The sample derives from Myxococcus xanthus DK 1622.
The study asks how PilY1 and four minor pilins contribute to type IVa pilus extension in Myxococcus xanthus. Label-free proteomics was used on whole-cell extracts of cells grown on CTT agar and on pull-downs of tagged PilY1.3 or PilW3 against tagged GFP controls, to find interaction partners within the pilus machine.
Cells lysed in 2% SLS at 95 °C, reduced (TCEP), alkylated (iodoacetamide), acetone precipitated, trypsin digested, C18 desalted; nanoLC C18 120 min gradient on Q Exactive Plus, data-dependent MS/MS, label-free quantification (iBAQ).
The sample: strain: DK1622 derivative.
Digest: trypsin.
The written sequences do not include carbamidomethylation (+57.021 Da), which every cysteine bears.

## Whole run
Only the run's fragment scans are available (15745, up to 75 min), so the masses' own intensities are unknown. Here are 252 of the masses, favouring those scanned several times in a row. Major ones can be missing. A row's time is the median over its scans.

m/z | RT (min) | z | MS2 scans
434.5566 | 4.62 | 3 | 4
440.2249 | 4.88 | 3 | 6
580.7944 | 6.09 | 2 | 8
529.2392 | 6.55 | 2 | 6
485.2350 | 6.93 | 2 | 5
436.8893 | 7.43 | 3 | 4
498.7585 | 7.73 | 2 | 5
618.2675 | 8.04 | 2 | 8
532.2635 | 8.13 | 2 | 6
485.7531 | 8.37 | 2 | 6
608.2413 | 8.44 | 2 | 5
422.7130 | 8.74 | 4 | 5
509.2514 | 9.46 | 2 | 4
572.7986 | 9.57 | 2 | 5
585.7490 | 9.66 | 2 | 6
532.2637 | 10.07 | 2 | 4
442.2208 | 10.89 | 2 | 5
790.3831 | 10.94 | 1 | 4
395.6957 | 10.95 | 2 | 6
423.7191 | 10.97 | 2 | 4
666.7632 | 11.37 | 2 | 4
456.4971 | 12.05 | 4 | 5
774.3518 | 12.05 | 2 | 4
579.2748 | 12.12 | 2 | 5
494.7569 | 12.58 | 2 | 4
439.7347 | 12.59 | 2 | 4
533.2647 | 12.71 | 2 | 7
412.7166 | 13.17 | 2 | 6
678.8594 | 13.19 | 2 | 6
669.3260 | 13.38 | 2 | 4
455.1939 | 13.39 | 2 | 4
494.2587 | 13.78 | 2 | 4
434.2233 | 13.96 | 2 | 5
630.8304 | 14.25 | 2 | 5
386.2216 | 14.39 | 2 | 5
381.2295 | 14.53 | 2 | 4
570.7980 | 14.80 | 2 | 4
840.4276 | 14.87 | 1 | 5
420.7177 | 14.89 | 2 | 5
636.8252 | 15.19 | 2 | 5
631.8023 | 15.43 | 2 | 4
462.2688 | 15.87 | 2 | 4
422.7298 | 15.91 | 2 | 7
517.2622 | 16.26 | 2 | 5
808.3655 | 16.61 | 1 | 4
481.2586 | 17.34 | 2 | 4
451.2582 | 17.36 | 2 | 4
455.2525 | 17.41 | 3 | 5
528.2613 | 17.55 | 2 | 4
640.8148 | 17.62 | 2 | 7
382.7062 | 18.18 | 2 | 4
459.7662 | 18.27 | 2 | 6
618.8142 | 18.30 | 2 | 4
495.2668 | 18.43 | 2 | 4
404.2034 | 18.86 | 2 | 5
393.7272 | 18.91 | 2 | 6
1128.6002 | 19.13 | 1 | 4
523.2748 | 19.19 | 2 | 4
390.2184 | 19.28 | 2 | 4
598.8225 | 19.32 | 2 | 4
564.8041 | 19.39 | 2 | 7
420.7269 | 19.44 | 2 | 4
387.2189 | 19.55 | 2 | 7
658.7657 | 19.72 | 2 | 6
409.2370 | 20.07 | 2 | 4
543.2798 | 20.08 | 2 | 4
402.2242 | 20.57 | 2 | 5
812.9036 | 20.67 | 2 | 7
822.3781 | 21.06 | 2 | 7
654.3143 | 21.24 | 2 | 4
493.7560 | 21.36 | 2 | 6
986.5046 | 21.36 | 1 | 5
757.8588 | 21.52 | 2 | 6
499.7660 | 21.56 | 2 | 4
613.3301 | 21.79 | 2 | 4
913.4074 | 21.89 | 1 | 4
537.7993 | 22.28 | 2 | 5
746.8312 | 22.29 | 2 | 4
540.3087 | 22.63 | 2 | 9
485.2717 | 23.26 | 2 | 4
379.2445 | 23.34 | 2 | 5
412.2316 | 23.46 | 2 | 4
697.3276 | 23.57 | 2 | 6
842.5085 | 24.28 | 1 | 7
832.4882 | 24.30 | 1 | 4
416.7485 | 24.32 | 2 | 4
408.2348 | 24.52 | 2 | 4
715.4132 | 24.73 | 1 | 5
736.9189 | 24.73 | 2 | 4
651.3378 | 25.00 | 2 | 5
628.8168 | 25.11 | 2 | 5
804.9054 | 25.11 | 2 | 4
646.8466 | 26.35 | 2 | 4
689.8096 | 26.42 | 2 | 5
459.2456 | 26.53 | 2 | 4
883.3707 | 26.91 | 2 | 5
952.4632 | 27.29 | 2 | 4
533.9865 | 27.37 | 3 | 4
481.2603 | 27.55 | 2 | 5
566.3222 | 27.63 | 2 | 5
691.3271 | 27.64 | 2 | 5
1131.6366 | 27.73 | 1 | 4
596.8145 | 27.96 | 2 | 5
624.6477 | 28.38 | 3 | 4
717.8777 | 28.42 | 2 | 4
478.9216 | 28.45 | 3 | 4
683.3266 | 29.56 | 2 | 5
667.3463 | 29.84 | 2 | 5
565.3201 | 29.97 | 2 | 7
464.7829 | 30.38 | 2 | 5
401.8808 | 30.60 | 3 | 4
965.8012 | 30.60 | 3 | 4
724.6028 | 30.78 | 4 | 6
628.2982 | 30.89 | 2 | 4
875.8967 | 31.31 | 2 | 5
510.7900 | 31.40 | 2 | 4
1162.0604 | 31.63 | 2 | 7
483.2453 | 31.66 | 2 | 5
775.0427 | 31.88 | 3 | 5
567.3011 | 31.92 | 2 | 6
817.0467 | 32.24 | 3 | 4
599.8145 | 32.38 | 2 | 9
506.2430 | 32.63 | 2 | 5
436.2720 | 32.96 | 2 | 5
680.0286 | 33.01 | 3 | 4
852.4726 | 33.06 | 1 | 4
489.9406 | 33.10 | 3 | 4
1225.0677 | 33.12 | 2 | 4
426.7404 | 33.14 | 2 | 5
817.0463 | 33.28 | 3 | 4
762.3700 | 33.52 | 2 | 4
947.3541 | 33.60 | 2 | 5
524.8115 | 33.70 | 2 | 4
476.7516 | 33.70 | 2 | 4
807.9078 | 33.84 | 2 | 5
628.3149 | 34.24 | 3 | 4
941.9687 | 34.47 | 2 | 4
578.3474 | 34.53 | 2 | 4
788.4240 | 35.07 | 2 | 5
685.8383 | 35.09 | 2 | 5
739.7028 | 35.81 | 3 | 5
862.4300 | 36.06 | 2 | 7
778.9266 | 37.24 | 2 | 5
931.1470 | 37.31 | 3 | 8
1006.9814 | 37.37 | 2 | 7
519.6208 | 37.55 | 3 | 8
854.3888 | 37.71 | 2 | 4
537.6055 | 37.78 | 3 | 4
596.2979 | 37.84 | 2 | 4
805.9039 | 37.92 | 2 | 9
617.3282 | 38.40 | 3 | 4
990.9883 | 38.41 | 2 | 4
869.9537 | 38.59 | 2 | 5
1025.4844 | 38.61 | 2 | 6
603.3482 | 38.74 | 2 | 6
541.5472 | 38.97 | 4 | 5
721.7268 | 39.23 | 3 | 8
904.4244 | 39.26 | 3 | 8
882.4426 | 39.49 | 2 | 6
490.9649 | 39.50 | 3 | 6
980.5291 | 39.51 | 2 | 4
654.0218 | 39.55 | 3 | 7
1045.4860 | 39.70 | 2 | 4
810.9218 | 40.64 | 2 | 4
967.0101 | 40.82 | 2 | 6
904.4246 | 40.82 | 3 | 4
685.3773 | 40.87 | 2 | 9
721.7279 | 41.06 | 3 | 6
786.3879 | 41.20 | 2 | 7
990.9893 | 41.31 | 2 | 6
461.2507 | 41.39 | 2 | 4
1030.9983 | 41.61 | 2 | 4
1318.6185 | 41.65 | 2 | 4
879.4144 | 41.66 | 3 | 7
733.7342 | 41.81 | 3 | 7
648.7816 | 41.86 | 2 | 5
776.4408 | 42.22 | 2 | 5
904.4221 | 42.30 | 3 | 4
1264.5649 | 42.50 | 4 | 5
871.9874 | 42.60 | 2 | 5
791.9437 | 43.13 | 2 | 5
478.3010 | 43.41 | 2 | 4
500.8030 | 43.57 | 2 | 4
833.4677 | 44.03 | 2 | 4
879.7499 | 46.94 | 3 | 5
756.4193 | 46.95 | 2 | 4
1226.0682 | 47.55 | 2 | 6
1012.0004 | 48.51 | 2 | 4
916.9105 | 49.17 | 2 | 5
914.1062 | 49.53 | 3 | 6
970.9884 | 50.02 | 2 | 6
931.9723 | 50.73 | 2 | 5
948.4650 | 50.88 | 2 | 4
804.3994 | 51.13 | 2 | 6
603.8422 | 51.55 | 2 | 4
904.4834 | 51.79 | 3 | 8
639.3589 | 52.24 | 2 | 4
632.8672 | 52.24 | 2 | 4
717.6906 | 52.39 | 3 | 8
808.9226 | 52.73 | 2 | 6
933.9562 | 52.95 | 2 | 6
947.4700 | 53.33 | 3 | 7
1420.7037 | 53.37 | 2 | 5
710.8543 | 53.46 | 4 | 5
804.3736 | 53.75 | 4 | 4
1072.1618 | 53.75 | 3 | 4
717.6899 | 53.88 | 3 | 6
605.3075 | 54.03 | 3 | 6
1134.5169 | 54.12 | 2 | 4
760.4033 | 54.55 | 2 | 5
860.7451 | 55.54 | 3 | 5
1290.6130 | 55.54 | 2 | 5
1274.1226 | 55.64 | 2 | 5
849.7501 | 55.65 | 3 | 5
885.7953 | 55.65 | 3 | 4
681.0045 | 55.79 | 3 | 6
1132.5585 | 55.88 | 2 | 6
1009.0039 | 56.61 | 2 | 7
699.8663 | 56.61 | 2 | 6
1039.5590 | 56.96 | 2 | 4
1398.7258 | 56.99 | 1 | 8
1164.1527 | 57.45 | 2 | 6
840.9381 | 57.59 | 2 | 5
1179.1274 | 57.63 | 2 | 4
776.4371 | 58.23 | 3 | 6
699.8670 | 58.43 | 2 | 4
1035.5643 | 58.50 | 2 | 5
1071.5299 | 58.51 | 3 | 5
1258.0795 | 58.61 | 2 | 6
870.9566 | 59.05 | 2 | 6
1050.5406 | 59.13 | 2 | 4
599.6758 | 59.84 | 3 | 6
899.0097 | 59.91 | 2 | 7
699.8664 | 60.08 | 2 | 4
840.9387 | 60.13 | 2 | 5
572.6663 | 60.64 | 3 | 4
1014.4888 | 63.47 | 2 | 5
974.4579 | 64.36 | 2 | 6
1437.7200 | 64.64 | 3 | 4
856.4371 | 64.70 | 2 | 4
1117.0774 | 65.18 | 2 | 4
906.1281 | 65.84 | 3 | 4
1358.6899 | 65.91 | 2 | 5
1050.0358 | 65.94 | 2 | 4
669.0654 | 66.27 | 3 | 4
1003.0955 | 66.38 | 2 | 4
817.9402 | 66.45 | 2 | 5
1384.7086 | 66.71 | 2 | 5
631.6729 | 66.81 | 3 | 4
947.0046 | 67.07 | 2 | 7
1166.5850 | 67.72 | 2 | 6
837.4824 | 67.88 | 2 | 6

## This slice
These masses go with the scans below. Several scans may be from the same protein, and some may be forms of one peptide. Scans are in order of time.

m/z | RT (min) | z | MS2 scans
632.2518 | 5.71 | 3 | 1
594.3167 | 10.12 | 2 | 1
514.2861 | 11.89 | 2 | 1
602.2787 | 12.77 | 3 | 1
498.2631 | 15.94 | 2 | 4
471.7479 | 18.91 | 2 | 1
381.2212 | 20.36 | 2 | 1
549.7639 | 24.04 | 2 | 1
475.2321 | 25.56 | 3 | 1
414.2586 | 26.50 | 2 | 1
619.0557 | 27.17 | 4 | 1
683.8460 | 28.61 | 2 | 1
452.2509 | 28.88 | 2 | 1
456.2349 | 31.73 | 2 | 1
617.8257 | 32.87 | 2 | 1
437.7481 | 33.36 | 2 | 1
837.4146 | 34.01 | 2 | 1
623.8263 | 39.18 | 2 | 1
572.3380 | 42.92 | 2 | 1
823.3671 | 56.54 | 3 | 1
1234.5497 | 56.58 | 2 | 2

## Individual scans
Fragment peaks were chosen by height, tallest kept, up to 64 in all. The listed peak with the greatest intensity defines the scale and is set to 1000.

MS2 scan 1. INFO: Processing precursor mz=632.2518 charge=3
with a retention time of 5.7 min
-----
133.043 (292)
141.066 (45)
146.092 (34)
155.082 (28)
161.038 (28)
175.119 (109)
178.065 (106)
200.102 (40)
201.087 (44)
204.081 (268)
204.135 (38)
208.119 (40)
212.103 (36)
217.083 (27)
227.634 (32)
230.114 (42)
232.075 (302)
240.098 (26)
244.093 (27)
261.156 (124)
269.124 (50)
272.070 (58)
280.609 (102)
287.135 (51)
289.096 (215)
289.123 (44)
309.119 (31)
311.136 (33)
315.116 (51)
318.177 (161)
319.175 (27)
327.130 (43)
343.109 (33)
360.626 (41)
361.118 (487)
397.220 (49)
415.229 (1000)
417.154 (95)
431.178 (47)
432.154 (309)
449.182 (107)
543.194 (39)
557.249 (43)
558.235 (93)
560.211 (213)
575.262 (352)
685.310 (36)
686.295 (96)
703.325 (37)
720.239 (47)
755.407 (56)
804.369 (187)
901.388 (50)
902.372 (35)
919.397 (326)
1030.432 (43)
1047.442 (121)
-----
Peak annotations: y2 +GK 204.135; y3 +G 261.156; y4 +G 318.177; y5 +P 415.229; y5++ 208.119; y6 +C 575.262; y7 +Q 703.325; y8 +T 804.369; y9 +D 919.397; b2 +CA 232.075; b3 +E 361.118; b4 +A 432.154; b5 +Q 560.211; b6 +C 720.239; y6-NH3 558.235; y7-NH3 686.295; y9-H2O 901.388; y9-NH3 902.372; y10-NH3 1030.432; b3-H2O 343.109; a1 133.043; a2 204.081; int(PG) 155.082; int(AQ) 200.102; int(AE) 201.087; int(PGG) 212.103; int(DT) 217.083; int(TQ) 230.114; int(QD) 244.093; int(PGGG) 269.124; int(QC) 289.096; int(QCQ) 417.154
Top hit: CAEAQCQQDTQCPGGGK
Confidence: firm
Source protein: OmpA family protein (MXAN_5152, Q1D218)

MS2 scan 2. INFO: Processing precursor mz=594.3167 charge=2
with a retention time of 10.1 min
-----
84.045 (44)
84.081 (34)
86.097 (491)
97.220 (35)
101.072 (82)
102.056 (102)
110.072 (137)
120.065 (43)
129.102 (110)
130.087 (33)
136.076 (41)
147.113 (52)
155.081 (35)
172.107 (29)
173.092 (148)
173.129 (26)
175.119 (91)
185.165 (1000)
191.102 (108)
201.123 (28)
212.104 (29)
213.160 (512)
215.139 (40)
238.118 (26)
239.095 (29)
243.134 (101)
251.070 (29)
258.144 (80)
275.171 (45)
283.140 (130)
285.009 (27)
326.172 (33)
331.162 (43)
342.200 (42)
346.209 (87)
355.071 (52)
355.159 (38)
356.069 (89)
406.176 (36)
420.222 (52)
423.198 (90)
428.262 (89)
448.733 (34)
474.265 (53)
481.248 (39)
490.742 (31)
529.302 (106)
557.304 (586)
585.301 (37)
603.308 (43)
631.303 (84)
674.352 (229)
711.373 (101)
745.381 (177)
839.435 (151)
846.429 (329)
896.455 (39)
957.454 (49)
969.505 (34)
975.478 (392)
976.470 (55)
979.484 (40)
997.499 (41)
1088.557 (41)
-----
Peak annotations: y1 +K 147.113; y2 +Q 275.171; y3 +A 346.209; y4 +Q 474.265; y5 +E 603.308; y6 +A 674.352; y7 +A 745.381; y8 +T 846.429; y9 +E 975.478; y10 +L 1088.557; b2 +VL 213.160; b3 +E 342.200; y1-H2O 129.102; y1-NH3 130.087; y2-NH3 258.144; y9-H2O 957.454; a2 185.165; int(TA-H2O) 155.081; int(TA) 173.092; int(LE-CO) 215.139; int(LE) 243.134; Imm-E-H2O 84.045; Imm-K-NH3 84.081; Imm-L/I 86.097; Imm-Q 101.072; Imm-E 102.056
Top hit: VLETAAEQAQK
Confidence: firm
Source protein: Lipoprotein (MXAN_1162, Q1DD51)

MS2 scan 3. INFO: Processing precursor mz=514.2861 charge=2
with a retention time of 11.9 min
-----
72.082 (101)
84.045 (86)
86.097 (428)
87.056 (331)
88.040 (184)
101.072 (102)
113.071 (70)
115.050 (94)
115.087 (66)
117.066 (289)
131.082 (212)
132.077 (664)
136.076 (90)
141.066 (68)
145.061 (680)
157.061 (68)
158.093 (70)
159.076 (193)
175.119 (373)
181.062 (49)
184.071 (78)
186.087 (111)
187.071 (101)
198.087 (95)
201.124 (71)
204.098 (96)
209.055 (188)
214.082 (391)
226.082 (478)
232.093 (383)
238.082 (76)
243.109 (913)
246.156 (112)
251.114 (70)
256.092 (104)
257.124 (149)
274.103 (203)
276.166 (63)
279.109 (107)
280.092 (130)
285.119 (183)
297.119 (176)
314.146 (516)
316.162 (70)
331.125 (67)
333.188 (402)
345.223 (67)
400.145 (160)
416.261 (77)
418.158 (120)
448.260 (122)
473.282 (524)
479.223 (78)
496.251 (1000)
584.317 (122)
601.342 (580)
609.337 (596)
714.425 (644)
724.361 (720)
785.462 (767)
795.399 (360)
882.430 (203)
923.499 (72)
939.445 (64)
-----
Peak annotations: y1 +R 175.119; y2 +A 246.156; y3 +V 345.223; y4 +A 416.261; y5 +G 473.282; y6 +Q 601.342; y7 +L 714.425; y8 +A 785.462; b2 +NQ 243.109; b3 +A 314.146; y1-NH3 158.093; y6-NH3 584.317; b2-NH3 226.082; b3-NH3 297.119; a1 87.056; int(QGA) 257.124; Imm-V 72.082; Imm-Q-NH3 84.045; Imm-L/I 86.097; Imm-Q 101.072
Top hit: NQALQGAVAR
Confidence: firm
Source protein: Lipoprotein (MXAN_1162, Q1DD51)
Further peaks fit a co-eluting peptide: SGSADIYGTR (2+), giving b2 145.061; b3 232.093; y2 276.166; y3 333.188; b5 418.158; y4 496.251; y5 609.337; y6 724.361; y7 795.399; y8 882.430

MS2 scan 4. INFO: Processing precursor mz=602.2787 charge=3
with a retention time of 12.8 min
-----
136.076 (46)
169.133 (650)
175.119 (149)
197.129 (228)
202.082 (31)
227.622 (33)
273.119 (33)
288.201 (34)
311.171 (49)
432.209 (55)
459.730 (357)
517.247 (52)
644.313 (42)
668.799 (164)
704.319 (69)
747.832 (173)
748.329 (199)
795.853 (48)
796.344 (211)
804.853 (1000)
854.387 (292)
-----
Peak annotations: y1 +R 175.119; y7++ 459.730; y8++ +D 517.247; y11++ +SSE 668.799; y12++ +A 704.319; y13++ +S 747.832; y14++ +N 804.853; y15++ +V 854.387; b2 +PV 197.129; b3 +N 311.171; y5-NH3 644.313; y14-H2O++ 795.853; y14-NH3++ 796.344; a2 169.133; int(NS) 202.082; int(NSA) 273.119; y13++ 13C 748.329
Top hit: PVNSASSEDAWSENRR
Confidence: firm
Source protein: OmpA family protein (MXAN_5152, Q1D218)

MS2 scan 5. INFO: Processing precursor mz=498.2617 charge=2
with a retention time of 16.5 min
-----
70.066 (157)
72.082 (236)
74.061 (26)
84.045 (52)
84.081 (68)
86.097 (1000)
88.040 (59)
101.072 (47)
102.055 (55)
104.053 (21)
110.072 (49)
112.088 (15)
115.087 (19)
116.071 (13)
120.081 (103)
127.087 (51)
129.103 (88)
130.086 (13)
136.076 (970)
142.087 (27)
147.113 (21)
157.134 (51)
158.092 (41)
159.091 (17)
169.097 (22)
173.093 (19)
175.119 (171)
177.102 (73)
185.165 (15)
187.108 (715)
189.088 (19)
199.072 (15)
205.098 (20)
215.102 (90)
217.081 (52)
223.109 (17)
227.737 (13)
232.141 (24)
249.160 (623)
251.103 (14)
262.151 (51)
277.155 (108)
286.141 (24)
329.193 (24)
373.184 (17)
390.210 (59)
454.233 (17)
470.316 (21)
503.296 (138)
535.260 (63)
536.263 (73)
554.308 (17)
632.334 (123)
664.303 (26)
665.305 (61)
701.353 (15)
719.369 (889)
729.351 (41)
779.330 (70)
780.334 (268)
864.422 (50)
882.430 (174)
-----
Peak annotations: y1 +R 175.119; y2 +S 262.151; y3 +Q 390.210; y4 +L 503.296; y5 +E 632.334; y6 +S 719.369; y7 +Y 882.430; b2 +LY 277.155; y1-NH3 158.092; y3-NH3 373.184; y6-H2O 701.353; y7-H2O 864.422; a2 249.160; int(SE-CO) 189.088; int(SE-H2O) 199.072; int(SE) 217.081; int(YS-CO) 223.109; int(YS) 251.103; Imm-E-H2O 84.045; Imm-L/I 86.097; Imm-Q 101.072; Imm-E 102.055; Imm-R-NH3 112.088; Imm-Y 136.076
Top hit: LYSELQSR
Confidence: firm
Source protein: Lipoprotein (MXAN_1162, Q1DD51)

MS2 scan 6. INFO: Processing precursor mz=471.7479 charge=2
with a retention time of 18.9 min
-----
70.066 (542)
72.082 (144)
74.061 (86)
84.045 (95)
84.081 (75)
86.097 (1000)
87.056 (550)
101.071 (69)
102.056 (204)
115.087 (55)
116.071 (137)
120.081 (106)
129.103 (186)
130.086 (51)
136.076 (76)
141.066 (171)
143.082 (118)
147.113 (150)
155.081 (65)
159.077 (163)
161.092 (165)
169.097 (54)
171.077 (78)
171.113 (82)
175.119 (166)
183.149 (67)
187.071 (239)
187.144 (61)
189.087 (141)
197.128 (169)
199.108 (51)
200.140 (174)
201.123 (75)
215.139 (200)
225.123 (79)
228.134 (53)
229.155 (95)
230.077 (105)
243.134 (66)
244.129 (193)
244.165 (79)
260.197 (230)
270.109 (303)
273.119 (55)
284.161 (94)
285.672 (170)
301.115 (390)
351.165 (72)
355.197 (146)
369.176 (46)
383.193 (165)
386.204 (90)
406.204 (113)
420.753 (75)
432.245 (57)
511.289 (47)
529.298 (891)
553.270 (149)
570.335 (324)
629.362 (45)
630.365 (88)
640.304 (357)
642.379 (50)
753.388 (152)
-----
Peak annotations: y1 +K 147.113; y2 +L 260.197; y4 +GD 432.245; y5 +P 529.298; y6 +I 642.379; b2 +AD 187.071; b3 +N 301.115; y1-H2O 129.103; y1-NH3 130.086; y5-H2O 511.289; a2 159.077; a3 273.119; int(PGD) 270.109; int(IPGD) 383.193; Imm-P 70.066; Imm-K-NH3 84.081; Imm-L/I 86.097; Imm-N 87.056
Top hit: ADNIPGDLK
Confidence: firm
Source protein: Glycine cleavage system H protein (gcvH, Q1D7X3)

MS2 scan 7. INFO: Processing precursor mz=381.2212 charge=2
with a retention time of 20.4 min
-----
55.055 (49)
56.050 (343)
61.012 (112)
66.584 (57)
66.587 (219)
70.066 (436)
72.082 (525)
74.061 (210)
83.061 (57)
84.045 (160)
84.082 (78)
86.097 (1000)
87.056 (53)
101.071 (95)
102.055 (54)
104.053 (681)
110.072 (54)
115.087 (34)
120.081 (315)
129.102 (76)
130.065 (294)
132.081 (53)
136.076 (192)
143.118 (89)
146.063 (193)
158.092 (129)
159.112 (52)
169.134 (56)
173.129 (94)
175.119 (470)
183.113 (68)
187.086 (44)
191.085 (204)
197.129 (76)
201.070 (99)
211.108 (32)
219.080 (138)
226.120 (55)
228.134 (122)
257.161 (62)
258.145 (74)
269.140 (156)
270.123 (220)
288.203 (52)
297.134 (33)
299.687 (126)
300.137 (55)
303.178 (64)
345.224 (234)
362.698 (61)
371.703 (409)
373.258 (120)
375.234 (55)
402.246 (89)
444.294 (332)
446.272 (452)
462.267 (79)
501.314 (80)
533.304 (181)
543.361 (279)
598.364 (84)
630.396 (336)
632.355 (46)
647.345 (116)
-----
Peak annotations: y1 +R 175.119; y3 +VV 373.258; y4 +A 444.294; y5 +V 543.361; y6 +S 630.396; b2 +MS 219.080; y1-NH3 158.092; y2-NH3 257.161; b2-H2O 201.070; b3-H2O 300.137; a2 191.085; int(SVA) 258.145; Imm-V 72.082; Imm-M 104.053
Top hit: MSVAVVR
Confidence: firm
Source protein: Lipoprotein (MXAN_1162, Q1DD51)

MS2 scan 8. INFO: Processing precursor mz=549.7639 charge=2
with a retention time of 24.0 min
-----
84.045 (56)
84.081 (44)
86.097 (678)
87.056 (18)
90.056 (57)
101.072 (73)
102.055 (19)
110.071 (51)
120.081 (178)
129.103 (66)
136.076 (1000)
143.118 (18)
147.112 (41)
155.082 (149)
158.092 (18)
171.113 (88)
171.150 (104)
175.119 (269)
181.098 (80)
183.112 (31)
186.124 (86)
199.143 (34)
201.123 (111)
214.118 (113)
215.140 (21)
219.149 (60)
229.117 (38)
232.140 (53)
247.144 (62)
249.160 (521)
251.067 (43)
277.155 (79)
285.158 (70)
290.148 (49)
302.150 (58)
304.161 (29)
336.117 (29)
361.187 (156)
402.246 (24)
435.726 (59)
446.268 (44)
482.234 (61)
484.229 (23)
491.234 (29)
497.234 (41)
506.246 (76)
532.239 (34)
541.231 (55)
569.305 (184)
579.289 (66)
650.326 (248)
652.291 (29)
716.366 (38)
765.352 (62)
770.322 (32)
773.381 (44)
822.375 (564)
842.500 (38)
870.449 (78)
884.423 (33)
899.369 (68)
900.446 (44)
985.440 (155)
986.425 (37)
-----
Peak annotations: y1 +R 175.119; y2 +E 304.161; y4 +FQ 579.289; y4++ 290.148; y5 +A 650.326; y6 +D 765.352; y7 +G 822.375; y8 +Y 985.440; b2 +LY 277.155; y1-NH3 158.092; a2 249.160; int(YGD) 336.117; Imm-E-H2O 84.045; Imm-L/I 86.097; Imm-Q 101.072; Imm-E 102.055; Imm-F 120.081; Imm-Y 136.076
Top hit: LYGDAFQER
Confidence: firm
Source protein: Lipoprotein (MXAN_1162, Q1DD51)

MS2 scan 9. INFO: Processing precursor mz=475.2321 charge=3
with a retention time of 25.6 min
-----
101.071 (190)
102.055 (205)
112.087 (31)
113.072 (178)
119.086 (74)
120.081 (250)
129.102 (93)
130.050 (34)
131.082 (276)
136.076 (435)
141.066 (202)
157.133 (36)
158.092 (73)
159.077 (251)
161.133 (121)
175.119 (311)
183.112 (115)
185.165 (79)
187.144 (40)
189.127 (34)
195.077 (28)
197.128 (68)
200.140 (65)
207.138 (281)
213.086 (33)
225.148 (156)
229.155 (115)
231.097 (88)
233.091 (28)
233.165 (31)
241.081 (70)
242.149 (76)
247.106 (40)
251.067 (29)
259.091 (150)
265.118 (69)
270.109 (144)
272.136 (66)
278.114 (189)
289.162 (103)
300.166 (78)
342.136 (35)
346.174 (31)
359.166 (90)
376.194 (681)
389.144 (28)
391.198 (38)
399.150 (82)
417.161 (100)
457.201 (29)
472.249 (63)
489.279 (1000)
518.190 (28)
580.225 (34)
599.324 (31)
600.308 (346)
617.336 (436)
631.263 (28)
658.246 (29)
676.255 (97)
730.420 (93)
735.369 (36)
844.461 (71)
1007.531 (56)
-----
Peak annotations: y1 +R 175.119; y2 +N 289.162; y3 +S 376.194; y4 +L 489.279; y5 +Q 617.336; y6 +L 730.420; y7 +N 844.461; y8 +Y 1007.531; b2 +GT 159.077; b4 +EE 417.161; b5 +Y 580.225; y1-NH3 158.092; y2-NH3 272.136; y3-NH3 359.166; y4-NH3 472.249; y5-H2O 599.324; y5-NH3 600.308; y5-H2O++ 300.166; b2-H2O 141.066; b3-H2O 270.109; b4-H2O 399.150; b6-H2O 676.255; a2 131.082; int(TE-H2O) 213.086; int(TE) 231.097; int(EE-H2O) 241.081; int(LQ) 242.149; int(EE) 259.091; int(YN) 278.114; int(YNL) 391.198; Imm-Q 101.071; Imm-E 102.055; Imm-R-NH3 112.087; Imm-Y 136.076
Top hit: GTEEYNLQLSNR
Confidence: firm
Source protein: OmpA family protein (MXAN_5152, Q1D218)

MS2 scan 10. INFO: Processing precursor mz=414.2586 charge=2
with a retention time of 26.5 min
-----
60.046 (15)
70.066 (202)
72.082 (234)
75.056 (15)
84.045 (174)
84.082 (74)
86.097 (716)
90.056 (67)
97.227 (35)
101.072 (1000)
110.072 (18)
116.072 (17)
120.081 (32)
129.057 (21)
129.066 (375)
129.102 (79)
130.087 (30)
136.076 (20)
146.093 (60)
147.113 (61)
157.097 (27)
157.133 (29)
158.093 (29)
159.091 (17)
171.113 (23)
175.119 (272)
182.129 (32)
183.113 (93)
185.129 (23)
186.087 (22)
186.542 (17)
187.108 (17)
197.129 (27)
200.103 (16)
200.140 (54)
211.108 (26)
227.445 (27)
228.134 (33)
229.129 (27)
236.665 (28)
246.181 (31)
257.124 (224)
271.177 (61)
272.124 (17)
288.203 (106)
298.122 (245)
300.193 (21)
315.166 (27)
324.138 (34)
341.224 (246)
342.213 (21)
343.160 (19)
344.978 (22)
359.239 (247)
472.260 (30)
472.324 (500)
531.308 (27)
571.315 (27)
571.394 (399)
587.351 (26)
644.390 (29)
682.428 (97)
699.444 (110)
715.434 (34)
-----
Peak annotations: y1 +R 175.119; y2 +L 288.203; y3 +A 359.239; y4 +L 472.324; y4++ 236.665; y5 +V 571.394; y6 +Q 699.444; b2 +GA 129.066; b3 +Q 257.124; y1-NH3 158.093; y2-NH3 271.177; y3-NH3 342.213; y6-NH3 682.428; a2 101.072; a3 229.129; int(LA-CO) 157.133; int(LA) 185.129; int(AQ) 200.103; int(QV-CO) 200.140; int(QV) 228.134; Imm-V 72.082; Imm-Q-NH3 84.045; Imm-L/I 86.097
Top hit: GAQVLALR
Confidence: firm
Source protein: Lipoprotein (MXAN_1162, Q1DD51)

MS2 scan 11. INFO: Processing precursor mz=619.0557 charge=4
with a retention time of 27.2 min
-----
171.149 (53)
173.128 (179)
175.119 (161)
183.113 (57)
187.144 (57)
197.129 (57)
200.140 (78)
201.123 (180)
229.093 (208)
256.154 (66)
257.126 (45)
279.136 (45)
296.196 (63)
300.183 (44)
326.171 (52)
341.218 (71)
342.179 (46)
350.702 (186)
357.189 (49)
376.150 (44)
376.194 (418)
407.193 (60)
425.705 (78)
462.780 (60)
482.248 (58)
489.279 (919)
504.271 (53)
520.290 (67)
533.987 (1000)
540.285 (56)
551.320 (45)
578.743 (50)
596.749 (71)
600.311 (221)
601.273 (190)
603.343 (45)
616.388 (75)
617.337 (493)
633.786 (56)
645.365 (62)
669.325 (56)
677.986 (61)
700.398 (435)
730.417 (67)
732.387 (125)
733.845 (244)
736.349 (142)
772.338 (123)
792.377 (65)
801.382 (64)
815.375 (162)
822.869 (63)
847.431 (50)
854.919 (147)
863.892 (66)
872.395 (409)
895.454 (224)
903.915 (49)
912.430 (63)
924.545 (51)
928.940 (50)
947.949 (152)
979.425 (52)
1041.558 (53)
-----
Relative to scan 9, this peptide measures about 1049.52 Da heavier. The peaks in common include scan 9's y1, y3, y4, y5 and y6.
Peak annotations: y1 +R 175.119; y3 +SN 376.194; y4 +L 489.279; y5 +Q 617.337; y6 +L 730.417; y8++ +YN 504.271; y14++ 854.919; y15++ +D 912.430; y16++ +A 947.949; y17+++ +H 677.986; b2 +VT 201.123; b13++ 669.325; b14++ +E 733.845; b15++ +Y 815.375; b16++ +N 872.395; b17++ +L 928.940; y5-NH3 600.311; y15-NH3++ 903.915; b2-H2O 183.113; b3-H2O 296.196; b16-NH3++ 863.892; a2 173.128
Top hit: VTLAGHADERGTEEYNLQLSNR
Confidence: firm
Source protein: OmpA family protein (MXAN_5152, Q1D218)

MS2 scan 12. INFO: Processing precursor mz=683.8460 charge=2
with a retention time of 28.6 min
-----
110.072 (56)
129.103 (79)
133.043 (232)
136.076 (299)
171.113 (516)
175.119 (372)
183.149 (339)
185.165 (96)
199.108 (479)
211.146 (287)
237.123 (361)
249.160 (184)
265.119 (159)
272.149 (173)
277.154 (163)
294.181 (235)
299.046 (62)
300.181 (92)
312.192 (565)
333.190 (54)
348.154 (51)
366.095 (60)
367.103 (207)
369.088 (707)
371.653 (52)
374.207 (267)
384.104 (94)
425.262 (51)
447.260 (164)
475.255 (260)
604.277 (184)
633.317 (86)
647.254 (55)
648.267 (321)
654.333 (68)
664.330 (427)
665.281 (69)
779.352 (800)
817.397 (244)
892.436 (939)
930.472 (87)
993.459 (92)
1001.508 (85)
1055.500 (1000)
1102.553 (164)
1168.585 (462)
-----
Peak annotations: y1 +R 175.119; y3 +AS 333.190; y6 +TTE 664.330; y7 +D 779.352; y8 +I 892.436; y9 +Y 1055.500; y10 +L 1168.585; y11++ +P 633.317; b2 +TP 199.108; b3 +L 312.192; b4 +Y 475.255; b3-H2O 294.181; a2 171.113; a4 447.260; int(PL-CO) 183.149; int(PL) 211.146; int(LY-CO) 249.160; int(LY) 277.154; int(PLY) 374.207; Imm-Y 136.076
Top hit: TPLYIDTTEASR
Confidence: firm
Source protein: Lipoprotein (MXAN_1162, Q1DD51)

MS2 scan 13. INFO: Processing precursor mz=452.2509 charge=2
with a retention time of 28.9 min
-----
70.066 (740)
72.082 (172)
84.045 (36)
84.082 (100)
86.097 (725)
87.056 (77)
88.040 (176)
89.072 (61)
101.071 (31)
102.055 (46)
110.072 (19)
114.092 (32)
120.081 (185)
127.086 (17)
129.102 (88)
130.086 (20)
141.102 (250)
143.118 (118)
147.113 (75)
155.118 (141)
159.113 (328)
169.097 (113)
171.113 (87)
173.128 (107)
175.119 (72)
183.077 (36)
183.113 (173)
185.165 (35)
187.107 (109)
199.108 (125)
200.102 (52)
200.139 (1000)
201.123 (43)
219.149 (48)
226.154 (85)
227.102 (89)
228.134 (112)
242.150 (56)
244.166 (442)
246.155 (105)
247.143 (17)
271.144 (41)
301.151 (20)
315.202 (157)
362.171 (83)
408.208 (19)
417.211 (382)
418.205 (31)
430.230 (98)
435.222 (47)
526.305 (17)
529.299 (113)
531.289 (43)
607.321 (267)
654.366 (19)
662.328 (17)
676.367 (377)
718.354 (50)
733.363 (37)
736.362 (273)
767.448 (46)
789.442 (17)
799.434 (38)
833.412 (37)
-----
Peak annotations: y1 +K 147.113; y2 +P 244.166; y3 +A 315.202; y4 +D 430.230; y5 +V 529.299; y6 +F 676.367; b2 +NI 228.134; y1-H2O 129.102; y1-NH3 130.086; y2-H2O 226.154; a1 87.056; a2 200.139; int(AP-CO) 141.102; int(AP) 169.097; int(FV-CO) 219.149; int(FV) 247.143; int(FVD) 362.171; Imm-P 70.066; Imm-V 72.082; Imm-K-NH3 84.082; Imm-L/I 86.097; Imm-D 88.040; Imm-F 120.081
Top hit: NIFVDAPK
Confidence: firm
Source protein: Uncharacterized protein (MXAN_5512, Q1D118)

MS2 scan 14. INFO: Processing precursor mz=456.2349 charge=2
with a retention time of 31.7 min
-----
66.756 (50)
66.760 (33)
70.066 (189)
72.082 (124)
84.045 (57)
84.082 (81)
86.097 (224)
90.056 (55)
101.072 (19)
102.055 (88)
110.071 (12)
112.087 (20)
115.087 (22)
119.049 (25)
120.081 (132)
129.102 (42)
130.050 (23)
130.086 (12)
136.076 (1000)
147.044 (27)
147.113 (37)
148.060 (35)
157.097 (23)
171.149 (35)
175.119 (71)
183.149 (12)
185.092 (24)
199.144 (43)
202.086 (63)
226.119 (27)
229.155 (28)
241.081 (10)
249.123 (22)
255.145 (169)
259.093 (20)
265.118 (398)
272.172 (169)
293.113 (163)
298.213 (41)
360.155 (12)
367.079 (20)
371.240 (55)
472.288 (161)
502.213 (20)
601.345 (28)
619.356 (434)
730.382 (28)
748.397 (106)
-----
Peak annotations: y1 +R 175.119; y2 +P 272.172; y3 +V 371.240; y4 +T 472.288; y5 +F 619.356; y6 +E 748.397; b2 +YE 293.113; y2-NH3 255.145; y5-H2O 601.345; y6-H2O 730.382; a2 265.118; int(FT) 249.123; Imm-P 70.066; Imm-V 72.082; Imm-E-H2O 84.045; Imm-E 102.055; Imm-R-NH3 112.087; Imm-F 120.081; Imm-Y 136.076
Top hit: YEFTVPR
Confidence: firm
Source protein: Lipoprotein (MXAN_1162, Q1DD51)

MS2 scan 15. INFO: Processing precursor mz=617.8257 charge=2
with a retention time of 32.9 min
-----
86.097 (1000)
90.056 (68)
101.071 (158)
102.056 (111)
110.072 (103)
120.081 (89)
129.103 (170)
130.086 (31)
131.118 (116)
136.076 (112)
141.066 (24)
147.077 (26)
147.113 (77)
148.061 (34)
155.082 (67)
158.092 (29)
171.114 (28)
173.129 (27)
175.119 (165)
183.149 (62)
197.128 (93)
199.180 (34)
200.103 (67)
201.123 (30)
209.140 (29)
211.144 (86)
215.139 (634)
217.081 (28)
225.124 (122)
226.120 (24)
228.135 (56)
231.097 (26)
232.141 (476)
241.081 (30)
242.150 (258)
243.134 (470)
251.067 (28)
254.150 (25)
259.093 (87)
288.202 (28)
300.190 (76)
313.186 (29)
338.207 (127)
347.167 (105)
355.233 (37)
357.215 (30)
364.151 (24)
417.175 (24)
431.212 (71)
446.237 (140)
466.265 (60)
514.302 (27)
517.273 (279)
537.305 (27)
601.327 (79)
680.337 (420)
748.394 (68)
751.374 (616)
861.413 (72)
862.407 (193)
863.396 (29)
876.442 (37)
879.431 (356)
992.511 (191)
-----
Peak annotations: y1 +R 175.119; y2 +G 232.141; y3 +D 347.167; y4 +V 446.237; y5 +A 517.273; y6 +Y 680.337; y7 +A 751.374; y8 +Q 879.431; y9 +L 992.511; b2 +EL 243.134; y1-NH3 158.092; y8-H2O 861.413; y8-NH3 862.407; y8-H2O++ 431.212; b2-H2O 225.124; b3-H2O 338.207; b4-H2O 466.265; b5-H2O 537.305; a1 102.056; a2 215.139; int(AV) 171.114; int(QA) 200.103; int(LQ) 242.150; int(LQA) 313.186; int(LLQ) 355.233; Imm-L/I 86.097; Imm-Q 101.071; Imm-Y 136.076
Top hit: ELLQAYAVDGR
Confidence: firm
Source protein: Lipoprotein (MXAN_1162, Q1DD51)

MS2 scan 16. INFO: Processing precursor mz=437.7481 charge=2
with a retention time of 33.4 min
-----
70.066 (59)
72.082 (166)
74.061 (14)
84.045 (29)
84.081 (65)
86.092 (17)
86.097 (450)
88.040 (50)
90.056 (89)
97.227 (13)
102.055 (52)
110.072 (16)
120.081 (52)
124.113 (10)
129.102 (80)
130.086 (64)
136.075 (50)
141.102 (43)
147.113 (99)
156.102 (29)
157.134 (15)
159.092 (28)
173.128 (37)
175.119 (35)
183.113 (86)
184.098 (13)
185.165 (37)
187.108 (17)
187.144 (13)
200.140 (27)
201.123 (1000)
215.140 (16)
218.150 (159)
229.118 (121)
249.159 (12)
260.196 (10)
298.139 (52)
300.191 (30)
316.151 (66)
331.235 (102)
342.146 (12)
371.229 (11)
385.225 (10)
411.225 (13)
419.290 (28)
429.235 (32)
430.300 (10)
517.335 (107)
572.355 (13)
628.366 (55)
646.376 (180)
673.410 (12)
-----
Peak annotations: y1 +K 147.113; y2 +A 218.150; y3 +L 331.235; y4 +V 430.300; y5 +S 517.335; y6 +E 646.376; b2 +DL 229.118; y1-H2O 129.102; y1-NH3 130.086; y2-H2O 200.140; y6-H2O 628.366; y7-H2O++ 371.229; a1 88.040; a2 201.123; parent-NH3++ 429.235; int(SV) 187.108; int(ESV-H2O) 298.139; int(SVL) 300.191; int(ESV) 316.151; Imm-V 72.082; Imm-E-H2O 84.045; Imm-K-NH3 84.081; Imm-L/I 86.097; Imm-E 102.055
Top hit: DLESVLAK
Confidence: firm
Source protein: Lipoprotein (MXAN_1162, Q1DD51)

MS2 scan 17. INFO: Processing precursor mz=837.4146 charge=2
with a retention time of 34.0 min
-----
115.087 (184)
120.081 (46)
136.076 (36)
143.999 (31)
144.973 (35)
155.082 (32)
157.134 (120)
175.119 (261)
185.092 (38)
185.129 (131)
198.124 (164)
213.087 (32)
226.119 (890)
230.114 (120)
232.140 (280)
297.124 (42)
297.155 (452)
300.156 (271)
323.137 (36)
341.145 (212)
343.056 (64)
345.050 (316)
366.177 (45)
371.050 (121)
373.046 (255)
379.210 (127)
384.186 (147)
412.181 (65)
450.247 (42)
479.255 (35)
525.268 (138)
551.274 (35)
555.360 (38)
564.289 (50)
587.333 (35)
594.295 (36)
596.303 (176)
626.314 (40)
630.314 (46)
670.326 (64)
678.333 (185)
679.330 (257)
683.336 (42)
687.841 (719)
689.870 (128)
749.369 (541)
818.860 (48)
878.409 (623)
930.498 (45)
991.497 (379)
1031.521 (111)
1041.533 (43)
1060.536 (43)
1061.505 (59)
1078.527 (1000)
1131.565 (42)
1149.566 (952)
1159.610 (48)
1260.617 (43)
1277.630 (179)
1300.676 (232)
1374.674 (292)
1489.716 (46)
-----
Peak annotations: y1 +R 175.119; y2 +G 232.140; y3 +F 379.210; y4 +A 450.247; y5 +N 564.289; y6 +N 678.333; y7 +A 749.369; y8 +E 878.409; y9 +L 991.497; y10 +S 1078.527; y11 +A 1149.566; y12 +Q 1277.630; y13 +P 1374.674; y13++ 687.841; y14 +D 1489.716; b2 +LA 185.129; b3 +D 300.156; b5 +PQ 525.268; b6 +A 596.303; b7 +S 683.336; y10-NH3 1061.505; y11-H2O 1131.565; y12-H2O++ 630.314; y13-NH3++ 679.330; a2 157.134; int(DP-CO) 185.092; int(PQ-CO) 198.124; int(DP) 213.087; int(PQ) 226.119; int(PQA) 297.155; int(DPQ) 341.145; int(PQAS) 384.186; int(ADPQ) 412.181; int(PQASLE) 626.314; Imm-F 120.081
Top hit: LADPQASLEANNAFGR
Confidence: firm
Source protein: Lipoprotein (MXAN_1162, Q1DD51)

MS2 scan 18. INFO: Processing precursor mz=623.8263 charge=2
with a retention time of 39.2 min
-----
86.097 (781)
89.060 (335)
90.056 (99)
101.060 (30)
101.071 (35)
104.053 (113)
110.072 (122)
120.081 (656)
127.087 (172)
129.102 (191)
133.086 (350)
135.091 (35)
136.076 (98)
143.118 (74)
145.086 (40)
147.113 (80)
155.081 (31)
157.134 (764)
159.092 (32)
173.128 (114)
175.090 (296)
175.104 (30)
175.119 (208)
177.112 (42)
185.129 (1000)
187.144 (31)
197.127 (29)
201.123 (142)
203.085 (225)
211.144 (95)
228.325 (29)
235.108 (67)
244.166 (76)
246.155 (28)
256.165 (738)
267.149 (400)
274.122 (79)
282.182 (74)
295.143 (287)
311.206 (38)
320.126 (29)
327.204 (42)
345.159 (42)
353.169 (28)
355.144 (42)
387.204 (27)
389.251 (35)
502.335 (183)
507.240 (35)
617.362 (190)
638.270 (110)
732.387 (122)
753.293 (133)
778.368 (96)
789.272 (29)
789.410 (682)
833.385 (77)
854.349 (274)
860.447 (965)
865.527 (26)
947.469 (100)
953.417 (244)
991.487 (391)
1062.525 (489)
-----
Peak annotations: y1 +R 175.119; y3 +TL 389.251; y4 +L 502.335; y5 +D 617.362; y6 +D 732.387; y7 +G 789.410; y8 +A 860.447; y9 +M 991.487; y10 +A 1062.525; b2 +AL 185.129; b3 +A 256.165; b4 +M 387.204; a2 157.134; int(AM-CO) 175.090; int(AM) 203.085; int(AMA) 274.122; Imm-L/I 86.097; Imm-M 104.053
Top hit: ALAMAGDDLTLR
Confidence: firm
Source protein: Lipoprotein (MXAN_1162, Q1DD51)

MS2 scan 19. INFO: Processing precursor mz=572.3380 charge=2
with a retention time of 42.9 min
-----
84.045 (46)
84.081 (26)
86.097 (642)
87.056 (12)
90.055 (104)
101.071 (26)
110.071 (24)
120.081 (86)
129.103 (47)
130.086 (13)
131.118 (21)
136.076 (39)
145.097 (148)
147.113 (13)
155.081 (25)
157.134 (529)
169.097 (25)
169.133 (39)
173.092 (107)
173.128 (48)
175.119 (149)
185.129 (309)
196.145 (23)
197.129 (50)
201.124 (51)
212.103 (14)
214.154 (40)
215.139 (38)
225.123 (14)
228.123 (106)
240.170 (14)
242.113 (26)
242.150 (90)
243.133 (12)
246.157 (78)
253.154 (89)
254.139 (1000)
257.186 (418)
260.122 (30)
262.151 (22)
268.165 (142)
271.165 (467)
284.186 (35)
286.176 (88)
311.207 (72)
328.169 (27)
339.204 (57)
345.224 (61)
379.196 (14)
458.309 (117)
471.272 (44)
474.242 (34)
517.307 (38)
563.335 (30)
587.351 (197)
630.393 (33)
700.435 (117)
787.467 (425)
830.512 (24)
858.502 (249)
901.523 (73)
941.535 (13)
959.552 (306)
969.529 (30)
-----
Peak annotations: y1 +R 175.119; y2 +A 246.157; y3 +V 345.224; y4 +L 458.309; y5 +E 587.351; y6 +L 700.435; y7 +S 787.467; y8 +A 858.502; y9 +T 959.552; b2 +AL 185.129; b3 +T 286.176; y9-H2O 941.535; y9-H2O++ 471.272; b3-H2O 268.165; b4-H2O 339.204; a2 157.134; parent-H2O++ 563.335; int(TA-CO) 145.097; int(TA-H2O) 155.081; int(TA) 173.092; int(SL-CO) 173.128; int(LT-H2O) 197.129; int(SL) 201.124; int(LT) 215.139; int(LE-H2O) 225.123; int(TAS-H2O) 242.113; int(LE) 243.133; int(TAS) 260.122; Imm-E-H2O 84.045; Imm-L/I 86.097
Top hit: ALTASLELVAR
Confidence: firm
Source protein: Lipoprotein (MXAN_1162, Q1DD51)

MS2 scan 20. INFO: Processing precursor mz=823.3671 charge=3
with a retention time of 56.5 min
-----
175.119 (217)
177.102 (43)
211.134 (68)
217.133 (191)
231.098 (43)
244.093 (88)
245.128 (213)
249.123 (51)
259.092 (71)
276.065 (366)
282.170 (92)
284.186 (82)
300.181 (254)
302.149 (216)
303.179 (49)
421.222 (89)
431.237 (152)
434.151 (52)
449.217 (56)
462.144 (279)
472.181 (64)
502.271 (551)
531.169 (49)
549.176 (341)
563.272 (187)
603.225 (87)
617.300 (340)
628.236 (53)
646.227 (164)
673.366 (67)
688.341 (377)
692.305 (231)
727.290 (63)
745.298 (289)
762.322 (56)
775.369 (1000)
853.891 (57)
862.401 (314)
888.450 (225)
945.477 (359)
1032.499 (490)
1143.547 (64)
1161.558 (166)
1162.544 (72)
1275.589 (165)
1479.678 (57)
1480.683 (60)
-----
Peak annotations: y1 +R 175.119; y2 +Q 303.179; y3 +Q 431.237; y4 +A 502.271; y5 +D 617.300; y6 +A 688.341; y7 +S 775.369; y8 +L 888.450; y9 +G 945.477; y10 +S 1032.499; y11 +E 1161.558; y12 +N 1275.589; y14 +GF 1479.678; y16++ +PF 862.401; b2 +CD 276.065; b3 +W 462.144; b4 +S 549.176; b5 +P 646.227; b6 +V 745.298; y11-H2O 1143.547; y16-NH3++ 853.891; b4-H2O 531.169; b6-H2O 727.290; a3 434.151; int(PF-CO) 217.133; int(NE) 244.093; int(PF) 245.128; int(PFG) 302.149; int(PFGF) 449.217; int(PFGFNE) 692.305; y14 13C 1480.683
Top hit: CDWSPVPFGFNESGLSADAQQR
Confidence: firm
Source protein: OmpA family protein (MXAN_5152, Q1D218)

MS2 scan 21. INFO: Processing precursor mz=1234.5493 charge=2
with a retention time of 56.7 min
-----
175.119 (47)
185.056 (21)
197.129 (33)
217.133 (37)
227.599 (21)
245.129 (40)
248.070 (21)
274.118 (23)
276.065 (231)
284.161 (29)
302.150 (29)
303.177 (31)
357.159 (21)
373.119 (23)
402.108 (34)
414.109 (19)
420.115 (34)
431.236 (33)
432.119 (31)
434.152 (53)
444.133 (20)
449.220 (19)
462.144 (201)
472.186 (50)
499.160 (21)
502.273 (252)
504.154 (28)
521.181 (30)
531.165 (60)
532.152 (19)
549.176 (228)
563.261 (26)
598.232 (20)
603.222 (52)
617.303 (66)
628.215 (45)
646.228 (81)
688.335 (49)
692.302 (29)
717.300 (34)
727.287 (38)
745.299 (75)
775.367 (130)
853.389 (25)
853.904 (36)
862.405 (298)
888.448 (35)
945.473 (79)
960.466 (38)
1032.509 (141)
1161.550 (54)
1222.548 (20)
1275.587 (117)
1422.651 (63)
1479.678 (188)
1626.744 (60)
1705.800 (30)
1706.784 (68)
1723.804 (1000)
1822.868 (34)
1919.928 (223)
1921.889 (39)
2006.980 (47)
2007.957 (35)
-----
Same neutral mass as scan 20, at another charge and at about the same time. Shared peaks include that scan's y7, y8, y9, y10, y11, y12, y14 and y16++.
Peak annotations: y1 +R 175.119; y2 +Q 303.177; y3 +Q 431.236; y4 +A 502.273; y5 +D 617.303; y6 +A 688.335; y7 +S 775.367; y8 +L 888.448; y9 +G 945.473; y10 +S 1032.509; y11 +E 1161.550; y12 +N 1275.587; y13 +F 1422.651; y14 +G 1479.678; y15 +F 1626.744; y16 +P 1723.804; y16++ 862.405; y17 +V 1822.868; y18 +P 1919.928; y18++ 960.466; b2 +CD 276.065; b3 +W 462.144; b4 +S 549.176; b5 +P 646.228; b6 +V 745.299; y16-H2O 1705.800; y16-NH3 1706.784; b3-H2O 444.133; b4-H2O 531.165; b5-H2O 628.215; b6-H2O 727.287; a2 248.070; a3 434.152; a4 521.181; a6 717.300; int(PV) 197.129; int(PF-CO) 217.133; int(PF) 245.129; int(WS) 274.118; int(SPV) 284.161; int(PFG) 302.150; int(PFGF) 449.220; int(PFGFN) 563.261; int(PFGFNE) 692.302
Top hit: CDWSPVPFGFNESGLSADAQQR
Confidence: firm
Source protein: OmpA family protein (MXAN_5152, Q1D218)

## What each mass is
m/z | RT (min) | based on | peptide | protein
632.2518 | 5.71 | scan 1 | CAEAQCQQDTQCPGGGK | OmpA family protein (Q1D218)
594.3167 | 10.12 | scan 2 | VLETAAEQAQK | Lipoprotein (Q1DD51)
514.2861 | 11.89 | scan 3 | NQALQGAVAR | Lipoprotein (Q1DD51)
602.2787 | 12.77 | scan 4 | PVNSASSEDAWSENRR | OmpA family protein (Q1D218)
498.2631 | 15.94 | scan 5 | LYSELQSR | Lipoprotein (Q1DD51)
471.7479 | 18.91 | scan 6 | ADNIPGDLK | gcvH
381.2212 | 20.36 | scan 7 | MSVAVVR | Lipoprotein (Q1DD51)
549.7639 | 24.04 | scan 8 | LYGDAFQER | Lipoprotein (Q1DD51)
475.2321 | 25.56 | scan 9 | GTEEYNLQLSNR | OmpA family protein (Q1D218)
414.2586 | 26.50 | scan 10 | GAQVLALR | Lipoprotein (Q1DD51)
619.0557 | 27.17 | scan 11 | VTLAGHADERGTEEYNLQLSNR | OmpA family protein (Q1D218)
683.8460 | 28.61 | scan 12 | TPLYIDTTEASR | Lipoprotein (Q1DD51)
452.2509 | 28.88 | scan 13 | NIFVDAPK | Uncharacterized protein (Q1D118)
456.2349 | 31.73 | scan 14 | YEFTVPR | Lipoprotein (Q1DD51)
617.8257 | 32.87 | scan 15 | ELLQAYAVDGR | Lipoprotein (Q1DD51)
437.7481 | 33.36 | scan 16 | DLESVLAK | Lipoprotein (Q1DD51)
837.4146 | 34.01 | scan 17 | LADPQASLEANNAFGR | Lipoprotein (Q1DD51)
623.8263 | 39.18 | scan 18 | ALAMAGDDLTLR | Lipoprotein (Q1DD51)
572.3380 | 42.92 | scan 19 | ALTASLELVAR | Lipoprotein (Q1DD51)
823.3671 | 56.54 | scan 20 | CDWSPVPFGFNESGLSADAQQR | OmpA family protein (Q1D218)
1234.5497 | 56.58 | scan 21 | CDWSPVPFGFNESGLSADAQQR | OmpA family protein (Q1D218)

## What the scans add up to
- Scans 1, 4, 9, 11, 20 and 21: 5 peptides of OmpA family protein (MXAN_5152, Q1D218). These scans cover residues 89-105, 143-164, 179-200 and 229-244 of its 249 residues.
- Scans 2, 3, 5, 7, 8, 10, 12, 14, 15, 16, 17, 18 and 19: 13 peptides of Lipoprotein (MXAN_1162, Q1DD51). These scans cover residues 31-41, 100-110, 163-169, 438-445, 571-578, 643-654, 665-675, 736-743, 884-892, 1093-1102, 1128-1134, 1167-1178 and 1191-1206 of its 1259 residues.